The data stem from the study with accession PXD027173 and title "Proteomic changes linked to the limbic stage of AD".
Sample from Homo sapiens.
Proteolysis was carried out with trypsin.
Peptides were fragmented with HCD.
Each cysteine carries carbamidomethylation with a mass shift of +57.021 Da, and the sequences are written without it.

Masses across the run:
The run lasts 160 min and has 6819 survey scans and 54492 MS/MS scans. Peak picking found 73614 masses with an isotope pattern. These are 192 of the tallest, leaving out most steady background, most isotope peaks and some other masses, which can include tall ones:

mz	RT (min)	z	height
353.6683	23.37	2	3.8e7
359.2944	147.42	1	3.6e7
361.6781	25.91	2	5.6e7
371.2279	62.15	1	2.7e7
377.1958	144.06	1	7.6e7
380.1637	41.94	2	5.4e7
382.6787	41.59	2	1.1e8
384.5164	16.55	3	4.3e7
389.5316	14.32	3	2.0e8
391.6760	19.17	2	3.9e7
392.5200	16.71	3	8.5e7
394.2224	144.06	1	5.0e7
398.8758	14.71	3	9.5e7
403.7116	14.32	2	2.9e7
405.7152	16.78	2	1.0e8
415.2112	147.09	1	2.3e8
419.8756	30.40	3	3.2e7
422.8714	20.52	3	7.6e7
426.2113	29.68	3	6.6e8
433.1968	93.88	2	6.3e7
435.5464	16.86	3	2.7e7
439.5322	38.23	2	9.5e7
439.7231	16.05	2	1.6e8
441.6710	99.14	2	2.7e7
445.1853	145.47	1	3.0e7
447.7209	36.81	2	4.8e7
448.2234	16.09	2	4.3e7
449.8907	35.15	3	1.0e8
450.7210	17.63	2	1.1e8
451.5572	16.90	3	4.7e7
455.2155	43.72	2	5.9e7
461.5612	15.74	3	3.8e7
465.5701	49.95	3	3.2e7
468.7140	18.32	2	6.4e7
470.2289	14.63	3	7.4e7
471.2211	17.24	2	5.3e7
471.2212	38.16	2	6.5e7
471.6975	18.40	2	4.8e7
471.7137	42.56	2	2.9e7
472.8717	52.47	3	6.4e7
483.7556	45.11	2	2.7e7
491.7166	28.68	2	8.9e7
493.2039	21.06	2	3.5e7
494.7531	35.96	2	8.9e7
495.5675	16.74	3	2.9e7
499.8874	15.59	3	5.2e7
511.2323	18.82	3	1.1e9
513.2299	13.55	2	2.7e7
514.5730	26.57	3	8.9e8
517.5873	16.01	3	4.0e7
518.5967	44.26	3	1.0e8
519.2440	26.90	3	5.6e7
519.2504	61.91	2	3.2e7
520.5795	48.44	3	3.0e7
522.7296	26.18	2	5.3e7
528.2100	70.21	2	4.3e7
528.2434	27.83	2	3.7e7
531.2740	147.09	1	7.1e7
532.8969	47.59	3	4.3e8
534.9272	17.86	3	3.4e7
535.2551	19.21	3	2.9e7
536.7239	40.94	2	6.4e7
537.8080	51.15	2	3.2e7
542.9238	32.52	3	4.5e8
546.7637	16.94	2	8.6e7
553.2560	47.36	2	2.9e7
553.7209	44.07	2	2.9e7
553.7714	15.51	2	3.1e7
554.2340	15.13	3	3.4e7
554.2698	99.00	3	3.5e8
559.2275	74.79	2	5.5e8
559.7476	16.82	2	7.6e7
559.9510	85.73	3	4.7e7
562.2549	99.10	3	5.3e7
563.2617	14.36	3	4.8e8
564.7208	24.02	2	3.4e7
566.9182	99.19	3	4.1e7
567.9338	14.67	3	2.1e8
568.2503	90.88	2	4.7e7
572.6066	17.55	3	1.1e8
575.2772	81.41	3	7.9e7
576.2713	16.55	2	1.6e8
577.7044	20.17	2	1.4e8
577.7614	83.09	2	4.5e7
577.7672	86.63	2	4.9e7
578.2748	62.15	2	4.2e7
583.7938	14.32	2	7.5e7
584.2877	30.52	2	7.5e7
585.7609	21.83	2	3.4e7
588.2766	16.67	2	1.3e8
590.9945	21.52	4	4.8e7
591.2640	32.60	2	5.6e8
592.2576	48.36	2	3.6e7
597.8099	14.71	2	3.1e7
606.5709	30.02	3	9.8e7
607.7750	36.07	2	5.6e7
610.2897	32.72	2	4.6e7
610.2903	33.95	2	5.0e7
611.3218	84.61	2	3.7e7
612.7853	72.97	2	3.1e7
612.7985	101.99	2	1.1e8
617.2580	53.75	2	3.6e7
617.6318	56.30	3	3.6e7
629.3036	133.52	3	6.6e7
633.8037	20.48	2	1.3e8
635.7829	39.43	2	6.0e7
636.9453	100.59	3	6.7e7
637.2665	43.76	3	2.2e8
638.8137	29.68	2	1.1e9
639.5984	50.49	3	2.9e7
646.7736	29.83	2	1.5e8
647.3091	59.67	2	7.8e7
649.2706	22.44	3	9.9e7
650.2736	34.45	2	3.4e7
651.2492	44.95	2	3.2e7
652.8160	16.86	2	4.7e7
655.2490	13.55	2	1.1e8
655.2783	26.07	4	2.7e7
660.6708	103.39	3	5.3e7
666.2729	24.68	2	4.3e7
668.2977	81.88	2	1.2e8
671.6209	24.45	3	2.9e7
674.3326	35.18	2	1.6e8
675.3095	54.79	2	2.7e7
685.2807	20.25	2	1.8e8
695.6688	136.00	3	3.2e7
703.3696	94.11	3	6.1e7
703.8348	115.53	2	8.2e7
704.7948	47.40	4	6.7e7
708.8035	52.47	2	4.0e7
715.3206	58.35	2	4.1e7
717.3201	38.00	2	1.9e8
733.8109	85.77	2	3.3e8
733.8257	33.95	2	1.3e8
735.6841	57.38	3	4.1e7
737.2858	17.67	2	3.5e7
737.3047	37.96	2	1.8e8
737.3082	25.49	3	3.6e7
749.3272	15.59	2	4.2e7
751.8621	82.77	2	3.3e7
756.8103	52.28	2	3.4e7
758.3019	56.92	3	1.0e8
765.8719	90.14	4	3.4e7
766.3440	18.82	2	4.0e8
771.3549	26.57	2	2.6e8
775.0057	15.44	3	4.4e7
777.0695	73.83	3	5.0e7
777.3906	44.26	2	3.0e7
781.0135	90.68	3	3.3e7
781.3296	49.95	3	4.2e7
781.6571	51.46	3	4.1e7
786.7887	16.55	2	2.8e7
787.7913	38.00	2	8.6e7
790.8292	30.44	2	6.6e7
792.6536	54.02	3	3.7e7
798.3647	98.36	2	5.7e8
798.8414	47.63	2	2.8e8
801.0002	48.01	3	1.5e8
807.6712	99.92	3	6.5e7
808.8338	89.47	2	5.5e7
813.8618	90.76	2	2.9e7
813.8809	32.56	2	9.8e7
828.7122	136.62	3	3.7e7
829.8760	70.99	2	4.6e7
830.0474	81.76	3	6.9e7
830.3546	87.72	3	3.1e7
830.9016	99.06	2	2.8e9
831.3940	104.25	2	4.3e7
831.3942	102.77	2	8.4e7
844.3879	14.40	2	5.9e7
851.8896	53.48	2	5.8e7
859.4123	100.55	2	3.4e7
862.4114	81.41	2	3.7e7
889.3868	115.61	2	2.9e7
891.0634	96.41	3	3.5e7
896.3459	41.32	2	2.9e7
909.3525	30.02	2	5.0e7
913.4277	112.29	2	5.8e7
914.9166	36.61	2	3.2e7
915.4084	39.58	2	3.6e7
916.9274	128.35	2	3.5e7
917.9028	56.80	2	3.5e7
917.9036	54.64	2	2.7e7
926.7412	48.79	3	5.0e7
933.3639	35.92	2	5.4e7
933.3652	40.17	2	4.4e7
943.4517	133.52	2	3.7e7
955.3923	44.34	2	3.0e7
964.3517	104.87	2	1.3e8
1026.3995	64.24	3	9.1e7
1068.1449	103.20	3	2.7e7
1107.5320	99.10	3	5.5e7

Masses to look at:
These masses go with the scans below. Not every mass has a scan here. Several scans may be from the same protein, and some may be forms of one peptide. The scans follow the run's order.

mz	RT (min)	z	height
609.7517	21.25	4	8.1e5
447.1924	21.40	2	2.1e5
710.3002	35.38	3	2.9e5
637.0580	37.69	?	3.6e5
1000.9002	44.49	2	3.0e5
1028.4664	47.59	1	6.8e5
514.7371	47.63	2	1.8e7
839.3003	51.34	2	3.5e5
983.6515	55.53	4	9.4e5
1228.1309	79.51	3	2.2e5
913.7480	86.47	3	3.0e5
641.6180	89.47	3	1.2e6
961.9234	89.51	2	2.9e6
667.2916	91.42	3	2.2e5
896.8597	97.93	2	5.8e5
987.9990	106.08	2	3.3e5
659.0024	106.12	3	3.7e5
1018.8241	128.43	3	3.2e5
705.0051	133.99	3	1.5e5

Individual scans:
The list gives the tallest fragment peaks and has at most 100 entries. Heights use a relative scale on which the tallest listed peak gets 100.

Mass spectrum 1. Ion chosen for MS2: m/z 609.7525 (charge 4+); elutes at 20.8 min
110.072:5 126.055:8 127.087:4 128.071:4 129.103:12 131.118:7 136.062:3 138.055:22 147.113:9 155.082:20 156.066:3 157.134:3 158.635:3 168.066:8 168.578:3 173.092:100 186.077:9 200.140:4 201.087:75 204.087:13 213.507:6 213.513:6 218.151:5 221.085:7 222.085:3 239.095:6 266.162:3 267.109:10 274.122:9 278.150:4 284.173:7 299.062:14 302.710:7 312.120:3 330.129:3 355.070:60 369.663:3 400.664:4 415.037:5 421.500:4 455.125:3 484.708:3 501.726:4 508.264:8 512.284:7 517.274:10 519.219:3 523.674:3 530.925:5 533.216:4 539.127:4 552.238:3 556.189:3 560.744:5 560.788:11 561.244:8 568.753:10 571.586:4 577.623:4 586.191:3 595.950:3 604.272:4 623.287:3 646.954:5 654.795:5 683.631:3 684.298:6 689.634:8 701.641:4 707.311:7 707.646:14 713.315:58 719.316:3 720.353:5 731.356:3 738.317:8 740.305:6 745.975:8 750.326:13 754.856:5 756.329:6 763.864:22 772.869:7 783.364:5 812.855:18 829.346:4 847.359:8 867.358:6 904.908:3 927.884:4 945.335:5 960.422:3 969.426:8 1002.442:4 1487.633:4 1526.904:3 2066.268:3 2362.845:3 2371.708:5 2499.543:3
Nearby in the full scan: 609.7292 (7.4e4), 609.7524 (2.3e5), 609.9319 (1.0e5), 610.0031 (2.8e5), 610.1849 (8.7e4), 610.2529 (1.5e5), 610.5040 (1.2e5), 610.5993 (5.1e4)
Peptide call: AEAEENEKETAVS(+79.97)TEDDSHHK
Conf.: very high
Source protein: SPARC-like protein 1 (SPARCL1, Q14515)
Peak identities:
- 110.072: immonium H
- 129.103: y1-H2O
- 147.113: y1
- 173.092: a2
- 201.087: b2
- 266.162: y2-H2O
- 284.173: y2
- 312.120: EAE-H2O internal
- 330.129: EAE internal
- 369.663: y6^2+
- 484.708: y8^2+
- 508.264: y4
- 519.219: y9-H3PO4^2+
- 568.753: y10-H3PO4^2+
- 604.272: y11-H3PO4^2+
- 623.287: y5
- 654.795: y12-H3PO4^2+
- 719.316: y13-H3PO4^2+
- 738.317: y6
- 745.975: y19^3+
- 783.364: y14-H3PO4^2+
- 867.358: y7
- 904.908: y16-H3PO4^2+
- 969.426: y17-H3PO4^2+

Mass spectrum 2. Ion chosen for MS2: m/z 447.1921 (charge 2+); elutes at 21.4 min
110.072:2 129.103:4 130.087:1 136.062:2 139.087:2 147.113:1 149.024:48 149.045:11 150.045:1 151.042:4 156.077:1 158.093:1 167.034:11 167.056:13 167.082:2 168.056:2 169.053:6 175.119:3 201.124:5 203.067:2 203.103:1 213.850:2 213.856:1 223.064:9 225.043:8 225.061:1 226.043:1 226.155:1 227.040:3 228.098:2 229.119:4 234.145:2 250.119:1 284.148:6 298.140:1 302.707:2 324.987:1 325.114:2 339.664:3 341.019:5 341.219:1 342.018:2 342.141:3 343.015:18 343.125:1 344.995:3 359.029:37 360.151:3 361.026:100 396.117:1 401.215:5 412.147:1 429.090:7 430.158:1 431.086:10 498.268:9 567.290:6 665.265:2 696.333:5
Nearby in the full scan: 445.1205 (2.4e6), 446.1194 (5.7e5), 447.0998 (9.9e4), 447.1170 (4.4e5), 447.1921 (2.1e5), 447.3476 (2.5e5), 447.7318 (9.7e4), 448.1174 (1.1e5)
Peptide call: VES(+79.97)PPER
Conf.: high
Source protein: Protein phosphatase 1 regulatory subunit 37 (PPP1R37, O75864)
Peak identities:
- 158.093: y1-NH3
- 175.119: y1
- 201.124: a2
- 229.119: b2
- 284.148: y5-H3PO4^2+
- 298.140: b3-H3PO4
- 396.117: b3
- 401.215: y3
- 498.268: y4
- 567.290: y5-H3PO4
- 665.265: y5
- 696.333: y6-H3PO4

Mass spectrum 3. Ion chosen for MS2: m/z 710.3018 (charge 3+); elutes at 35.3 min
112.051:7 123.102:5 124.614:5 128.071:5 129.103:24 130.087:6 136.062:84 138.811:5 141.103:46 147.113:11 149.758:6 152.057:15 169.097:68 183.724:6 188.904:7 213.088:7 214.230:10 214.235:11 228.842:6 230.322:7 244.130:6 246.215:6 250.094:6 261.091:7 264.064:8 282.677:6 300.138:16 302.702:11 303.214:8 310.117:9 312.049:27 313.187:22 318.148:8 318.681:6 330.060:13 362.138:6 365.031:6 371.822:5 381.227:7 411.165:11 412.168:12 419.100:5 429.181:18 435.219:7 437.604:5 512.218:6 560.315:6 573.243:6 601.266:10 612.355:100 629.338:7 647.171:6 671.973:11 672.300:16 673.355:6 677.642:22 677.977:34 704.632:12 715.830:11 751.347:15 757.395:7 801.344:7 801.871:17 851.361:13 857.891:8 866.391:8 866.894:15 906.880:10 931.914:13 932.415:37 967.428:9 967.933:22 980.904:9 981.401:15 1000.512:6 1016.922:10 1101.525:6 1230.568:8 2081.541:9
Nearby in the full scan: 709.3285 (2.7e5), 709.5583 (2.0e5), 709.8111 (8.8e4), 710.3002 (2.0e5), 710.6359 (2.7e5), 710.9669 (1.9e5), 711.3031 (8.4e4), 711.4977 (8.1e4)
Peptide call: PAMETAAEENTEQS(+79.97)QERK
Conf.: very high
Source protein: Isoform 4 of Neuronal membrane glycoprotein M6-b (GPM6B, Q13491-4) (or a close relative)
Peak identities:
- 129.103: y1-H2O
- 130.087: y1-NH3
- 141.103: a2
- 147.113: y1
- 169.097: b2
- 244.130: TAA internal
- 300.138: b3
- 303.214: y2
- 362.138: MET internal
- 429.181: b4
- 512.218: b5-H2O
- 560.315: y4
- 601.266: b6
- 629.338: y5-H3PO4
- 672.300: b7
- 677.642: p-H3PO4^3+
- 677.977: p-H3PO4^3+ 13C
- 704.632: p-NH3^3+
- 715.830: y12-H3PO4^2+
- 751.347: y13-H3PO4^2+
- 757.395: y6-H3PO4
- 801.344: b8
- 801.871: y14-H3PO4^2+
- 866.391: y15-H3PO4^2+
- 866.894: y15-H3PO4^2+ 13C
- 931.914: y16-H3PO4^2+
- 967.428: y17-H3PO4^2+
- 980.904: y16^2+
- 981.401: y16^2+ 13C
- 1101.525: y9-H3PO4
- 1230.568: y10-H3PO4

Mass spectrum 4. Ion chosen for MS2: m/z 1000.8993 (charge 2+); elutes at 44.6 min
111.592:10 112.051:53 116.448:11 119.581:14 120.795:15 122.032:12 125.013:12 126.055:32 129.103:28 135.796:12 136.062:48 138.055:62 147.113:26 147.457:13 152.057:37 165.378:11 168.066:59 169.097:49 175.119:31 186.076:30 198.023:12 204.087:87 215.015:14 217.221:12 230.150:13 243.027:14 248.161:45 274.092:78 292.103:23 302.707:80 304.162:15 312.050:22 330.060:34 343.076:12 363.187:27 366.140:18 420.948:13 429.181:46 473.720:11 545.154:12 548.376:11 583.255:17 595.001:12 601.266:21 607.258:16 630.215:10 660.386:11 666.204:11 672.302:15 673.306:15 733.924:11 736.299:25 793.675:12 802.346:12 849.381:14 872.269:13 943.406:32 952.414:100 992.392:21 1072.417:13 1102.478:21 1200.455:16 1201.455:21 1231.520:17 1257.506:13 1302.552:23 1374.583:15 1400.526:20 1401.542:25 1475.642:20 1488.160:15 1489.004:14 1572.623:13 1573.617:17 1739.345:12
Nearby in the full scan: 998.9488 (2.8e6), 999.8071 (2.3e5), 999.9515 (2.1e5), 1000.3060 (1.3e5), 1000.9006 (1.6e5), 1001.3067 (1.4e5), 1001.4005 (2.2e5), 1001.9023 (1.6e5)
Relative to scan 3, this peptide measures about 128.10 Da lighter. The peaks in common include scan 3's b2, b4, b6 and b7. Shifted by that mass: that scan's y2 to 175.119 (y1 here).
Peptide call: PAMETAAEENTEQS(+79.97)QER
Conf.: moderate
Runners-up: PAMETAAEENT(+79.97)EQSQER [very low]
Localization is not certain.
Source protein: Isoform 4 of Neuronal membrane glycoprotein M6-b (GPM6B, Q13491-4) (or a close relative)
Peak identities for the first candidate:
- 169.097: b2
- 175.119: y1
- 304.162: y2
- 429.181: b4
- 583.255: b6-H2O
- 601.266: b6
- 672.302: b7
- 802.346: y14-H3PO4^2+
- 992.392: p-NH3^2+
- 1102.478: y9-H3PO4
- 1200.455: y9
- 1201.455: y9 13C
- 1231.520: y10-H3PO4
- 1257.506: b12-NH3
- 1302.552: y11-H3PO4
- 1400.526: y11
- 1572.623: y13
- 1573.617: y13 13C

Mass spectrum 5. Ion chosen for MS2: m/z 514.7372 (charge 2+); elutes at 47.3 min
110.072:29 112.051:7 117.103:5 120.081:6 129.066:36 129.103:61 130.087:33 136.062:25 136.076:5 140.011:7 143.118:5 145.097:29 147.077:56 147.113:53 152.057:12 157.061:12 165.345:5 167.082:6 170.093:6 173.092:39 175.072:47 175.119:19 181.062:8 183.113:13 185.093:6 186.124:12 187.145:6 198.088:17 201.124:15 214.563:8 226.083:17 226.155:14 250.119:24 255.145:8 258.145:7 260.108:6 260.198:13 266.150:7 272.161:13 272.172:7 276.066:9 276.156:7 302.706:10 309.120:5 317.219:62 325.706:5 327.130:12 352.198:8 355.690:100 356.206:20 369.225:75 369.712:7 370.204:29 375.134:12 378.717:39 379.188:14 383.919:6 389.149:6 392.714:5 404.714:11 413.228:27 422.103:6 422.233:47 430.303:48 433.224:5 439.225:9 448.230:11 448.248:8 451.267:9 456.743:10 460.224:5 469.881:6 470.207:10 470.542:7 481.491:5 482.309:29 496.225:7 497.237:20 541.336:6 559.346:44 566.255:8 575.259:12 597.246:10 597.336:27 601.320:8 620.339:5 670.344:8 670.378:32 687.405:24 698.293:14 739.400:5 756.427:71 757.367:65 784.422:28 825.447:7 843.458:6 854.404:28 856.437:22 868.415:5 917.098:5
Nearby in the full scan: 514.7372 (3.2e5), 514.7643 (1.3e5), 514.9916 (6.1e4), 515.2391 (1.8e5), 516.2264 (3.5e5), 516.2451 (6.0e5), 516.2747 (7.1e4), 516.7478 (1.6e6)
Peptide call: SSS(+79.97)QELGLK
Conf.: very high
Source protein: SPARC-like protein 1 (SPARCL1, Q14515)
Peak identities:
- 129.103: y1-H2O
- 130.087: y1-NH3
- 147.077: a2
- 147.113: y1
- 157.061: b2-H2O
- 175.072: b2
- 260.198: y2
- 317.219: y3
- 378.717: y7-H3PO4^2+
- 422.233: y8-H3PO4^2+
- 430.303: y4
- 541.336: y5-H2O
- 559.346: y5
- 670.378: y6-NH3
- 687.405: y6
- 756.427: y7-H3PO4
- 843.458: y8-H3PO4
- 854.404: y7

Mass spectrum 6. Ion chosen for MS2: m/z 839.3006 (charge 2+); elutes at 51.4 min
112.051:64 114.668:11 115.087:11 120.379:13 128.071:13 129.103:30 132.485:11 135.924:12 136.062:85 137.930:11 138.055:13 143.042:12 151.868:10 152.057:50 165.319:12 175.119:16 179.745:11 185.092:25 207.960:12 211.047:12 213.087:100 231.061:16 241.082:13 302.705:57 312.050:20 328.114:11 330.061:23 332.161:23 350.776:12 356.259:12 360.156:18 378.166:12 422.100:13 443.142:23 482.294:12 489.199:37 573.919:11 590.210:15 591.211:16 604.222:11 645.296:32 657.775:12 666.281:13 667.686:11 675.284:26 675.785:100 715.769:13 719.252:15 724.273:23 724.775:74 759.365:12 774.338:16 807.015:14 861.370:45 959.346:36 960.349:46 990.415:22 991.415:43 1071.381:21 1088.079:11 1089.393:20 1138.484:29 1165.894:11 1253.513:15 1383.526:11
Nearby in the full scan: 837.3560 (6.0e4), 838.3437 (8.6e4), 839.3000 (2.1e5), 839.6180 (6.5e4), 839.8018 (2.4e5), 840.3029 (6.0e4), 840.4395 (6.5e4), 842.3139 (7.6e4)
Peptide call: DDPDFESEGS(+79.97)DTQR
Conf.: low
Runners-up: DDPDFESEGSDT(+79.97)QR [very low]
Localization is not certain.
Source protein: Rab-like protein 6 (RABL6, Q3YEC7)
Peak identities for the first candidate:
- 175.119: y1
- 231.061: b2
- 328.114: b3
- 360.156: PDF internal
- 443.142: b4
- 489.199: PDFE internal
- 590.210: b5
- 645.296: y6-H3PO4
- 675.284: y12-H3PO4^2+
- 719.252: b6
- 724.273: y12^2+
- 774.338: y7-H3PO4
- 861.370: y8-H3PO4
- 959.346: y8
- 990.415: y9-H3PO4

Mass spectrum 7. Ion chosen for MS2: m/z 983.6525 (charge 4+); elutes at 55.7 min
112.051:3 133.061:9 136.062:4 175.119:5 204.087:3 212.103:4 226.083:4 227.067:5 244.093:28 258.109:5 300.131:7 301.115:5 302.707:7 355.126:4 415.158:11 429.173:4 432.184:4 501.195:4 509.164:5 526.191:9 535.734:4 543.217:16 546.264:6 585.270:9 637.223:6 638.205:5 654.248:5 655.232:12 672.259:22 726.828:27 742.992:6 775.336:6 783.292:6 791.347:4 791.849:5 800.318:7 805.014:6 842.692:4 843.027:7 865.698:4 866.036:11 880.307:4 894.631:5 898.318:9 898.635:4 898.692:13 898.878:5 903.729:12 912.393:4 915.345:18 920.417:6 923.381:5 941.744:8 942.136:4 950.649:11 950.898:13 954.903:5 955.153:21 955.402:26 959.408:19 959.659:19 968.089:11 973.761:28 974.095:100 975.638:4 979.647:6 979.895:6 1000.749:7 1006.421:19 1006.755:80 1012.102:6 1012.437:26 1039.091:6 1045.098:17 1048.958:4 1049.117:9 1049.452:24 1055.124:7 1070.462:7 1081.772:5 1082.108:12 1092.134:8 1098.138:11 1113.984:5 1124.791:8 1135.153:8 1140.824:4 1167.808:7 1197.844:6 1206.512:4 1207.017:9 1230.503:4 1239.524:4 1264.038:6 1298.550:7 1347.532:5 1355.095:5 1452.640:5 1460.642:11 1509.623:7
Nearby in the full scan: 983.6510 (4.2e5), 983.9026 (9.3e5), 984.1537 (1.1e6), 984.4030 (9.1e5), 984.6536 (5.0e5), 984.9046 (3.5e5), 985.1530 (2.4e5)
Peptide call: DQGNQEQDPNIS(+79.97)NGEEEEEKEPGEVGTHNDNQER
Conf.: very high
Source protein: SPARC-like protein 1 (SPARCL1, Q14515)
Peak identities:
- 175.119: y1
- 226.083: b2-H2O
- 227.067: b2-NH3
- 244.093: b2
- 300.131: QGN internal
- 301.115: b3
- 415.158: b4
- 429.173: GNQE internal
- 501.195: QEQD internal
- 526.191: b5-NH3
- 535.734: y9^2+
- 543.217: b5
- 546.264: y4
- 585.270: y10^2+
- 654.248: b6-H2O
- 655.232: b6-NH3
- 672.259: b6
- 726.828: y13^2+
- 775.336: y6
- 783.292: b7-NH3
- 791.347: y14^2+
- 791.849: y14^2+ 13C
- 800.318: b7
- 842.692: y22^3+
- 843.027: y22^3+ 13C
- 898.318: b8-NH3
- 912.393: y7
- 915.345: b8
- 1006.421: y26^3+
- 1048.958: y18^2+
- 1070.462: y9
- 1206.512: y21^2+
- 1207.017: y21^2+ 13C
- 1239.524: b11
- 1452.640: y13

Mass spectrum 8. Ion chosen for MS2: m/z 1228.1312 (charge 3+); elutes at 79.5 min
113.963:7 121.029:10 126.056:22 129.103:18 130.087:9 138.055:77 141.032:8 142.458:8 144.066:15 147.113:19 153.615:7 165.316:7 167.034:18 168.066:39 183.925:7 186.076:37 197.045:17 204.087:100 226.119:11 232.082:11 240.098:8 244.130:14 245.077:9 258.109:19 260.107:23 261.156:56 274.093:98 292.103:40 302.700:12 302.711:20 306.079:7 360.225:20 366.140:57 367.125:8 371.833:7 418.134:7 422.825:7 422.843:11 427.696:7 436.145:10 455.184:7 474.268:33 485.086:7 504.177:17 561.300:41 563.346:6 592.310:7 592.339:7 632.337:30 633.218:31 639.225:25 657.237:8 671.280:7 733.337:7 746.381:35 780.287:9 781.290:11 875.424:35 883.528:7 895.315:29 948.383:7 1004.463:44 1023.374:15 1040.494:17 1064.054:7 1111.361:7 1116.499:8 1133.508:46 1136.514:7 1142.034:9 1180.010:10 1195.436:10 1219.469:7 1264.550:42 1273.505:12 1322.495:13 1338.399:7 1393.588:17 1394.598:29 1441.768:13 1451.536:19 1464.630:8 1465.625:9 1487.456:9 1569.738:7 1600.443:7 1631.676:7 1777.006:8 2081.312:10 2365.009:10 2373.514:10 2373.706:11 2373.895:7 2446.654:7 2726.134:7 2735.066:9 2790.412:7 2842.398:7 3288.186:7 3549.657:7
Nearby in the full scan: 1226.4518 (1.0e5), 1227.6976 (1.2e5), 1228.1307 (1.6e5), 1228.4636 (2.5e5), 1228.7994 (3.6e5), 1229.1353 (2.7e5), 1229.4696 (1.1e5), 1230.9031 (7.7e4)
Peptide call: MQEDEFDQGNQEQEDNS(+79.97)NAEMEEENASNVNK
Conf.: very high
Source protein: SPARC-like protein 1 (SPARCL1, Q14515)
Peak identities:
- 129.103: y1-H2O
- 130.087: y1-NH3
- 147.113: y1
- 244.130: y2-NH3
- 260.107: b2
- 261.156: y2
- 360.225: y3
- 474.268: y4
- 504.177: b4
- 561.300: y5
- 632.337: y6
- 633.218: b5
- 746.381: y7
- 780.287: b6
- 875.424: y8
- 895.315: b7
- 1004.463: y9
- 1023.374: b8
- 1133.508: y10
- 1264.550: y11
- 1322.495: b11
- 1393.588: y12
- 1451.536: b12
- 1464.630: y13
- 1465.625: y13 13C

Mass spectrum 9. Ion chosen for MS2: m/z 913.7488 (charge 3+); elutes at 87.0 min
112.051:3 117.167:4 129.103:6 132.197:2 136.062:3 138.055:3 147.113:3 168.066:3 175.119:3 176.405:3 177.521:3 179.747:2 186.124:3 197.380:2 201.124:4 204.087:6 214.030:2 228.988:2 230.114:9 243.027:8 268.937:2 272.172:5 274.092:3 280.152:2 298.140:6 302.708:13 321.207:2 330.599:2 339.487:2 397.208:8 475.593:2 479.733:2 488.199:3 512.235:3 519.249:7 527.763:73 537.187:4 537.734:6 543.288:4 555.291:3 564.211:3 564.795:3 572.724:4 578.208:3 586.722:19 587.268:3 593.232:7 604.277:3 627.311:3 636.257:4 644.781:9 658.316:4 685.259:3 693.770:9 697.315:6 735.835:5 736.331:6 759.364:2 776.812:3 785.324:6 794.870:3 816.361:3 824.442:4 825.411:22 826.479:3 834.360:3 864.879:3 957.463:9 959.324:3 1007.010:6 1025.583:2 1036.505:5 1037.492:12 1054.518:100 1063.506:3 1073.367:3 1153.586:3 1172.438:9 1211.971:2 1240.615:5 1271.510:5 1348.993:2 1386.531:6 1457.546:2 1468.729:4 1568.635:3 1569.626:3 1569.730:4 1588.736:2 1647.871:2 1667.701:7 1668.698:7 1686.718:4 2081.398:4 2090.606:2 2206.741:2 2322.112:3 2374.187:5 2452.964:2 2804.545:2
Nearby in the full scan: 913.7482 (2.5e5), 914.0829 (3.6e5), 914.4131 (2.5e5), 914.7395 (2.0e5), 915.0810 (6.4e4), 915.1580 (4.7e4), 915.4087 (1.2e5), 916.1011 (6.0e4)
Peptide call: AAHDES(+79.97)PGNNVVDISVPPTTDGQKPN
Conf.: very high
Source protein: Ras-related protein Rab-11B (RAB11B, Q15907)
Peak identities:
- 201.124: IS internal
- 230.114: y2
- 397.208: PPTT internal
- 488.199: b10-H3PO4^2+
- 512.235: PPTTD internal
- 519.249: y10-NH3^2+
- 527.763: y10^2+
- 537.187: b10^2+
- 537.734: b11-H3PO4^2+
- 543.288: y5
- 578.208: b11-NH3^2+
- 586.722: b11^2+
- 587.268: b12-H3PO4^2+
- 593.232: b6-H3PO4
- 636.257: b12^2+
- 644.781: b13-H3PO4^2+
- 658.316: y6
- 685.259: b13-NH3^2+
- 693.770: b13^2+
- 759.364: y7
- 834.360: b16-H2O^2+
- 957.463: y9
- 959.324: b9
- 1036.505: y10-H2O
- 1037.492: y10-NH3
- 1054.518: y10
- 1073.367: b10
- 1153.586: y11
- 1172.438: b11
- 1240.615: y12
- 1271.510: b12
- 1386.531: b13
- 1468.729: y14
- 1568.635: b15-H2O
- 1569.626: b15-NH3
- 1667.701: b16-H2O
- 1668.698: b16-NH3

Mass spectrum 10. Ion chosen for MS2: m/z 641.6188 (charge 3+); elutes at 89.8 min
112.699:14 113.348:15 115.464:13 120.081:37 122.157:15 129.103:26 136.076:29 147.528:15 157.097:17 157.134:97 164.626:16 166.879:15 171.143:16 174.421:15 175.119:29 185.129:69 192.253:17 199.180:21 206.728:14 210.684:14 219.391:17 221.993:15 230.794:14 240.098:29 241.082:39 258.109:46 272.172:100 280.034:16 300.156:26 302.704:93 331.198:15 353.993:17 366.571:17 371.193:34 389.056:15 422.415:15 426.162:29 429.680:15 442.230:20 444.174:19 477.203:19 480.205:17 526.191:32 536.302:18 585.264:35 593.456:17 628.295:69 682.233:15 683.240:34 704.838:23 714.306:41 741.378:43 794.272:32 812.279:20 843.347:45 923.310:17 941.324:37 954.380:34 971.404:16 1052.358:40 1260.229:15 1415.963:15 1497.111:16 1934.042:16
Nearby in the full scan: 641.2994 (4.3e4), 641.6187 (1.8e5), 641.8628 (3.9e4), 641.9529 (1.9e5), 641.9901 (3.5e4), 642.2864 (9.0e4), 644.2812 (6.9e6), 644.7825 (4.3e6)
Peptide call: AIEQADLLQEEDES(+79.97)PR
Conf.: very high
Source protein: AP-1 complex subunit sigma-1A (AP1S1, P61966)
Peak identities:
- 157.134: a2
- 175.119: y1
- 185.129: b2
- 240.098: EQ-H2O internal
- 258.109: EQ internal
- 272.172: y2
- 300.156: ADL internal
- 371.193: IEQ internal
- 442.230: b4
- 444.174: EQAD internal
- 526.191: y8-H2O^2+
- 585.264: y5-H3PO4
- 628.295: b6
- 683.240: y5
- 714.306: y6-H3PO4
- 741.378: b7
- 794.272: y6-H2O
- 812.279: y6
- 843.347: y7-H3PO4
- 923.310: y7-H2O
- 941.324: y7
- 971.404: y8-H3PO4
- 1052.358: y8-NH3

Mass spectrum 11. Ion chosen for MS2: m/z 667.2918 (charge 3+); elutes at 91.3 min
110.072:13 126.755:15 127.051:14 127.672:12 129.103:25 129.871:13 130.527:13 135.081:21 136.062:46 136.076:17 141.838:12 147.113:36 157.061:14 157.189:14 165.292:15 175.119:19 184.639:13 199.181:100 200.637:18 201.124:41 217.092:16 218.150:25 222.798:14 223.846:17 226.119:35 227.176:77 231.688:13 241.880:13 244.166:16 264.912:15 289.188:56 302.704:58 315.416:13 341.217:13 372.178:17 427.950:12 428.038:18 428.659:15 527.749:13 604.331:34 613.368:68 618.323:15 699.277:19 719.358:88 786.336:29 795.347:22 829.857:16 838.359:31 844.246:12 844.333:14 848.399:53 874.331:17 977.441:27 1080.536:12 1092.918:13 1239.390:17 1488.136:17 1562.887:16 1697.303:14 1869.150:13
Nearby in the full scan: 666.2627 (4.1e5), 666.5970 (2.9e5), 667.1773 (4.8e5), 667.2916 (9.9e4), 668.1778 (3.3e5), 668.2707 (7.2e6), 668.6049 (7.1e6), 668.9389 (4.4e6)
Peptide call: LLS(+79.97)PQMSGEEEDSDLAAK
Conf.: low
Runners-up: LLSPQMS(+79.97)GEEEDSDLAAK [very low]
Localization is not certain.
Source protein: Huntingtin (HTT, P42858)
Peak identities for the first candidate:
- 129.103: y1-H2O
- 147.113: y1
- 199.181: a2
- 201.124: y2-NH3
- 218.150: y2
- 226.119: PQ internal
- 227.176: b2
- 289.188: y3
- 604.331: y6
- 719.358: y7
- 838.359: y16-H3PO4^2+
- 848.399: y8
- 977.441: y9

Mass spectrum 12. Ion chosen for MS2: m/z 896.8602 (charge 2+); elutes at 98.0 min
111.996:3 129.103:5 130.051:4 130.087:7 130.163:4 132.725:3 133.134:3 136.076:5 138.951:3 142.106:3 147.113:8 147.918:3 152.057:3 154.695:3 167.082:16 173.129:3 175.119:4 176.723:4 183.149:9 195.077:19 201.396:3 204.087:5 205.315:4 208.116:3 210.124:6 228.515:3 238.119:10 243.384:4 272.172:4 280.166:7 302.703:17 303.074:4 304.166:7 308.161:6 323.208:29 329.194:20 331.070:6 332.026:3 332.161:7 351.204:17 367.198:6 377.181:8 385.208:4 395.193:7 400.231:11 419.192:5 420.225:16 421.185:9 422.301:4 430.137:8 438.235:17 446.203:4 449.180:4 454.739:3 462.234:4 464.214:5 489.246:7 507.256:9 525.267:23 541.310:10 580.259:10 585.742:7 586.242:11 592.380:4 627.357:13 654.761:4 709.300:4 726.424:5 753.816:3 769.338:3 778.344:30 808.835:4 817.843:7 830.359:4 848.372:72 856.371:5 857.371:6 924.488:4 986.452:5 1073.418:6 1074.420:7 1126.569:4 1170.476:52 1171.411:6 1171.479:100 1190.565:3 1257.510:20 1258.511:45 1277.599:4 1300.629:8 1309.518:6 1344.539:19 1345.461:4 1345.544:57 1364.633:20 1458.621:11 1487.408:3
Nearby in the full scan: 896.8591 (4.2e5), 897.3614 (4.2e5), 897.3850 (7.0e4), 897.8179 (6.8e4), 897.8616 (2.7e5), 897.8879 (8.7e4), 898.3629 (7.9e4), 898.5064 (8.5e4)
Peptide call: AS(+79.97)PLSSPGCFECCIK
Conf.: very high
Source protein: Isoform 4 of Neuronal membrane glycoprotein M6-b (GPM6B, Q13491-4) (or a close relative)
Peak identities:
- 129.103: y1-H2O
- 130.087: y1-NH3
- 147.113: y1
- 238.119: b3-H3PO4
- 351.204: b4-H3PO4
- 385.208: PLSS internal
- 420.225: y3
- 421.185: a4
- 438.235: b5-H3PO4
- 449.180: b4
- 525.267: b6-H3PO4
- 580.259: y4
- 585.742: y9^2+
- 709.300: y5
- 856.371: y6
- 1073.418: y8
- 1074.420: y8 13C
- 1170.476: y9
- 1257.510: y10
- 1344.539: y11

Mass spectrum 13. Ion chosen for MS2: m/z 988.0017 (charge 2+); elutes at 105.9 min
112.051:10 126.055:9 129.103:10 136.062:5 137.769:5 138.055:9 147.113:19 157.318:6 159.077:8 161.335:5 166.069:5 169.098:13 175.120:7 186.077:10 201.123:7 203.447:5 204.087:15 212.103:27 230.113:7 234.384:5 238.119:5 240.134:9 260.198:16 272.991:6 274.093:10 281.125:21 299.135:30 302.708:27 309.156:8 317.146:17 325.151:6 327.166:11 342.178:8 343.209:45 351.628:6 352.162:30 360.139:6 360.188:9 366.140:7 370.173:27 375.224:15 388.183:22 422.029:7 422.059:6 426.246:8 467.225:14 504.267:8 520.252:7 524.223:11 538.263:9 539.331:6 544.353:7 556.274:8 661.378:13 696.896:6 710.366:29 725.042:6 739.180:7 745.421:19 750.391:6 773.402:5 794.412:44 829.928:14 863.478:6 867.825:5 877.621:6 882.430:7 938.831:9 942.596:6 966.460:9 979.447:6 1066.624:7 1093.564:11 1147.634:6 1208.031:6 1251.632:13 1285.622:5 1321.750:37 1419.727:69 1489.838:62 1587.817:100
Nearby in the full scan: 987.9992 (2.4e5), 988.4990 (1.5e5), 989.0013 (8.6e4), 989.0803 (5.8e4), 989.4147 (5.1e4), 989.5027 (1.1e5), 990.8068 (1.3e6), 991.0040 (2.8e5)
Peptide call: ASASAPAPASATEILLT(+79.97)PAR
Conf.: very high
Source protein: Integral membrane protein 2C (ITM2C, Q9NQX7)
Peak identities:
- 159.077: b2
- 169.098: AP internal
- 175.120: y1
- 212.103: b3-H2O
- 230.113: b3
- 240.134: APA internal
- 299.135: b4-H2O
- 317.146: b4
- 327.166: ASAP internal
- 343.209: y3
- 360.188: a5
- 370.173: b5-H2O
- 388.183: b5
- 426.246: y4-H3PO4
- 467.225: b6-H2O
- 524.223: y4
- 538.263: b7-H2O
- 539.331: y5-H3PO4
- 556.274: b7
- 661.378: y13-H3PO4^2+
- 696.896: y14-H3PO4^2+
- 710.366: y13^2+
- 745.421: y15-H3PO4^2+
- 750.391: y6
- 794.412: y15^2+
- 829.928: y16^2+
- 863.478: y7
- 882.430: b11
- 1066.624: y10-H3PO4
- 1093.564: y9
- 1251.632: y11
- 1321.750: y13-H3PO4
- 1419.727: y13
- 1489.838: y15-H3PO4
- 1587.817: y15

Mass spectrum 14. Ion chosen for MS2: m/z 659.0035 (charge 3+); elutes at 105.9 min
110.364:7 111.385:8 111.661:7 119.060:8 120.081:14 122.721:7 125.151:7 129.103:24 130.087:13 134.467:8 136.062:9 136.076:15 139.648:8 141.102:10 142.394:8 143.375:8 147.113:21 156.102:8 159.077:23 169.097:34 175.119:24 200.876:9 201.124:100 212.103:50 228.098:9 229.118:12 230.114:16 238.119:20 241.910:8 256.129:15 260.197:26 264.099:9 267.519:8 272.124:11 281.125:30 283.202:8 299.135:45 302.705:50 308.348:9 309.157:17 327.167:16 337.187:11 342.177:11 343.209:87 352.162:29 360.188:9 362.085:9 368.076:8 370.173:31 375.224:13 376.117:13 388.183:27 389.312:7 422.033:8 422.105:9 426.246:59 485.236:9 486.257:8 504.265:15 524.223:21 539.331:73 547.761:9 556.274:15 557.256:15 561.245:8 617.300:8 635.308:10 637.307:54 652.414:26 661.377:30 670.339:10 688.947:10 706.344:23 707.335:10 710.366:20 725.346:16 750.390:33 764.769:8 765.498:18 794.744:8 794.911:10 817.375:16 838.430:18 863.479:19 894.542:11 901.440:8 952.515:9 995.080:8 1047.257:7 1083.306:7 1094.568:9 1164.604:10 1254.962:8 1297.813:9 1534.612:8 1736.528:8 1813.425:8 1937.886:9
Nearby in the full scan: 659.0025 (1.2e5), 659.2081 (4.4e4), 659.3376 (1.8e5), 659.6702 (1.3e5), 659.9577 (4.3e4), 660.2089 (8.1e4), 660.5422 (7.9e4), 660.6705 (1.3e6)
Same neutral mass as scan 13, in a different charge state and at about the same time. The peaks in common include that scan's b5, b7, y1, y3, y4, y6, y7 and y13^2+.
Peptide call: ASASAPAPASATEILLT(+79.97)PAR
Conf.: very high
Source protein: Integral membrane protein 2C (ITM2C, Q9NQX7)
Peak identities:
- 141.102: AP-CO internal
- 159.077: b2
- 169.097: AP internal
- 175.119: y1
- 212.103: b3-H2O
- 230.114: b3
- 238.119: SAP-H2O internal
- 256.129: SAP internal
- 299.135: b4-H2O
- 327.167: ASAP internal
- 337.187: APAP internal
- 343.209: y3
- 360.188: a5
- 370.173: b5-H2O
- 388.183: b5
- 426.246: y4-H3PO4
- 485.236: b6
- 524.223: y4
- 539.331: y5-H3PO4
- 556.274: b7
- 557.256: PASATE internal
- 637.307: y5
- 652.414: y6-H3PO4
- 661.377: y13-H3PO4^2+
- 710.366: y13^2+
- 750.390: y6
- 765.498: y7-H3PO4
- 863.479: y7
- 894.542: y8-H3PO4
- 1164.604: y10

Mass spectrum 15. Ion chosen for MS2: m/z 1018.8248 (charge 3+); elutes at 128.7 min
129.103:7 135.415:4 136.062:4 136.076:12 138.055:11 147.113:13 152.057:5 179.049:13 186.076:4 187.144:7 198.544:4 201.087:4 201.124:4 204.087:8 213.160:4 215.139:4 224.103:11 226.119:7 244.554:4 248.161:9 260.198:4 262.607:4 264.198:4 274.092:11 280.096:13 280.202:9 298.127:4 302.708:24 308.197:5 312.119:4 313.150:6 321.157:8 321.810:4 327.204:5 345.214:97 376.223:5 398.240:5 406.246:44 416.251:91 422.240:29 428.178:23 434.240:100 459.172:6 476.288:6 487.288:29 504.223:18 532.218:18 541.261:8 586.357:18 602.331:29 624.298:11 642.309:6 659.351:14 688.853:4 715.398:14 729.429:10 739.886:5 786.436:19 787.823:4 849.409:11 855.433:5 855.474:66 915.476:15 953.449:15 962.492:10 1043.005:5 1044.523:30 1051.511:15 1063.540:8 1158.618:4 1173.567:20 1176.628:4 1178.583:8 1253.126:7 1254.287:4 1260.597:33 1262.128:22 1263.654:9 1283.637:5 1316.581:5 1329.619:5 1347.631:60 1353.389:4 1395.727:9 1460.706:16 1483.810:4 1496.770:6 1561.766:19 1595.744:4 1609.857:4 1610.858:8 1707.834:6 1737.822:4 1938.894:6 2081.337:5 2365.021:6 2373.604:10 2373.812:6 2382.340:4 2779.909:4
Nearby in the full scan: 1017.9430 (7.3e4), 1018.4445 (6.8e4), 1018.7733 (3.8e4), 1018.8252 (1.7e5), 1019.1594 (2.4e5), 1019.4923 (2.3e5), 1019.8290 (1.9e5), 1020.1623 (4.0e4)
Peptide call: GS(+79.97)PPLPAGPVPSQDITLSSEEEAEVAAPTK
Conf.: very high
Source protein: Rab-like protein 6 (RABL6, Q3YEC7)
Peak identities:
- 129.103: y1-H2O
- 147.113: y1
- 187.144: IT-CO internal
- 201.087: EA internal
- 201.124: LS internal
- 215.139: IT internal
- 224.103: b3-H3PO4
- 226.119: PAG internal
- 248.161: y2
- 308.197: PPL internal
- 313.150: PSQ internal
- 321.157: b4-H3PO4
- 327.204: y3-H2O
- 345.214: y3
- 398.240: y4-H2O
- 416.251: y4
- 422.240: PAGPV internal
- 428.178: PSQD internal
- 434.240: b5-H3PO4
- 459.172: EEEA internal
- 476.288: PPLPA internal
- 487.288: y5
- 504.223: a5
- 532.218: b5
- 541.261: PSQDI internal
- 586.357: y6
- 602.331: b7-H3PO4
- 624.298: PVPSQD internal
- 642.309: PSQDIT internal
- 659.351: b8-H3PO4
- 715.398: y7
- 786.436: y8
- 855.474: b10-H3PO4
- 915.476: y9
- 953.449: b10
- 1043.005: y20-NH3^2+
- 1044.523: y10
- 1051.511: y20^2+
- 1173.567: y11
- 1253.126: y25-H2O^2+
- 1260.597: y12
- 1262.128: y25^2+
- 1329.619: y13-H2O
- 1347.631: y13
- 1395.727: b15-H3PO4
- 1460.706: y14
- 1496.770: b16-H3PO4
- 1561.766: y15
- 1609.857: b17-H3PO4
- 1610.858: b17-H3PO4 13C
- 1707.834: b17

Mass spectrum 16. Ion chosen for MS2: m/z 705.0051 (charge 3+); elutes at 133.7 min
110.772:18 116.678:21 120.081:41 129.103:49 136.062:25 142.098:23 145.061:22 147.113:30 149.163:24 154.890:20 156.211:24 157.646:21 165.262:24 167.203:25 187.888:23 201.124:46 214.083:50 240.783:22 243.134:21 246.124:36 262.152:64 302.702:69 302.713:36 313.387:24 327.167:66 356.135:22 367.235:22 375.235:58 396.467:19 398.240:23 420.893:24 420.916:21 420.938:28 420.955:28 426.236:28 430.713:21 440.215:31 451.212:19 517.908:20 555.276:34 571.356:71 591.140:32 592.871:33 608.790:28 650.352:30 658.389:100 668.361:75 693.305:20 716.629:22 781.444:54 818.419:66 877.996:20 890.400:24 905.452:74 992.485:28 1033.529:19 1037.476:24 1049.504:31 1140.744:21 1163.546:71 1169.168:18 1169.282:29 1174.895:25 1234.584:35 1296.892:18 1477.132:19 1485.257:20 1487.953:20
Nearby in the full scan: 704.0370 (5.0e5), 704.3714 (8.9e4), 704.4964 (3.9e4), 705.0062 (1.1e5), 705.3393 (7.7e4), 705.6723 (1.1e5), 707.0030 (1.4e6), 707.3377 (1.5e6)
Peptide call: SGS(+79.97)IVELIAGGGSSCSPVLSR
Conf.: moderate
Runners-up: S(+79.97)GSIVELIAGGGSSCSPVLSR [very low]
Localization is not certain.
Source protein: Huntingtin (HTT, P42858)
Peak identities for the first candidate:
- 145.061: b2
- 201.124: LS internal
- 214.083: b3-H3PO4
- 243.134: EL internal
- 262.152: y2
- 327.167: b4-H3PO4
- 375.235: y3
- 426.236: b5-H3PO4
- 555.276: b6-H3PO4
- 571.356: y5
- 608.790: y13-H2O^2+
- 658.389: y6
- 668.361: b7-H3PO4
- 781.444: b8-H3PO4
- 818.419: y7
- 905.452: y8
- 992.485: y9
- 1049.504: y10
- 1163.546: y12
- 1234.584: y13

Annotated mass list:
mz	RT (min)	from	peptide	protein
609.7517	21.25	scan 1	AEAEENEKETAVS(+79.97)TEDDSHHK	SPARCL1
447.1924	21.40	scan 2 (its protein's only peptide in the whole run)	VES(+79.97)PPER	PPP1R37 (rests on one peptide)
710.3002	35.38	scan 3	PAMETAAEENTEQS(+79.97)QERK	GPM6B (or a close relative)
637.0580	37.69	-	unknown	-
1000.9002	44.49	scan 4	PAMETAAEENTEQS(+79.97)QER (site uncertain)	GPM6B (or a close relative)
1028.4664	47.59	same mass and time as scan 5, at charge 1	SSS(+79.97)QELGLK	SPARCL1
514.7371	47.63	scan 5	SSS(+79.97)QELGLK	SPARCL1
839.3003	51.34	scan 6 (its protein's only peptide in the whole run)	DDPDFESEGS(+79.97)DTQR (site uncertain)	RABL6 (rests on one peptide)
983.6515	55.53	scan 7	DQGNQEQDPNIS(+79.97)NGEEEEEKEPGEVGTHNDNQER	SPARCL1
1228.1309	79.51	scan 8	MQEDEFDQGNQEQEDNS(+79.97)NAEMEEENASNVNK	SPARCL1
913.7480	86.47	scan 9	AAHDES(+79.97)PGNNVVDISVPPTTDGQKPN	RAB11B
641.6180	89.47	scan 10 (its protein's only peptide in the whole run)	AIEQADLLQEEDES(+79.97)PR	AP1S1 (rests on one peptide)
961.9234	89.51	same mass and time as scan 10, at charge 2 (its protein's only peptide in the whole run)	AIEQADLLQEEDES(+79.97)PR	AP1S1 (rests on one peptide)
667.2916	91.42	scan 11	LLS(+79.97)PQMSGEEEDSDLAAK (site uncertain)	HTT
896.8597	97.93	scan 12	AS(+79.97)PLSSPGCFECCIK	GPM6B (or a close relative)
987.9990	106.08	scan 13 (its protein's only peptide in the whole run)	ASASAPAPASATEILLT(+79.97)PAR	ITM2C (rests on one peptide)
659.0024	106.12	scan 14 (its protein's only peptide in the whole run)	ASASAPAPASATEILLT(+79.97)PAR	ITM2C (rests on one peptide)
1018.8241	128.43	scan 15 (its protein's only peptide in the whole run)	GS(+79.97)PPLPAGPVPSQDITLSSEEEAEVAAPTK	RABL6 (rests on one peptide)
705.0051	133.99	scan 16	SGS(+79.97)IVELIAGGGSSCSPVLSR (site uncertain)	HTT

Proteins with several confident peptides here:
- Scans 1, 5, 7 and 8: 4 peptides of SPARC-like protein 1 (SPARCL1, Q14515). These scans cover residues 47-67, 90-98, 187-220 and 256-286 of its 664 residues.
- Scans 3, 4 and 12: 3 peptides of Isoform 4 of Neuronal membrane glycoprotein M6-b (GPM6B, Q13491-4). These scans cover residues 3-20 and 54-68 of its 328 residues. Each could also come from a close relative.
- Scans 6 and 15: 2 peptides of Rab-like protein 6 (RABL6, Q3YEC7). These scans cover residues 453-482 and 571-584 of its 729 residues.
- Scans 11 and 16: 2 peptides of Huntingtin (HTT, P42858). These scans cover residues 417-437 and 1868-1885 of its 3142 residues.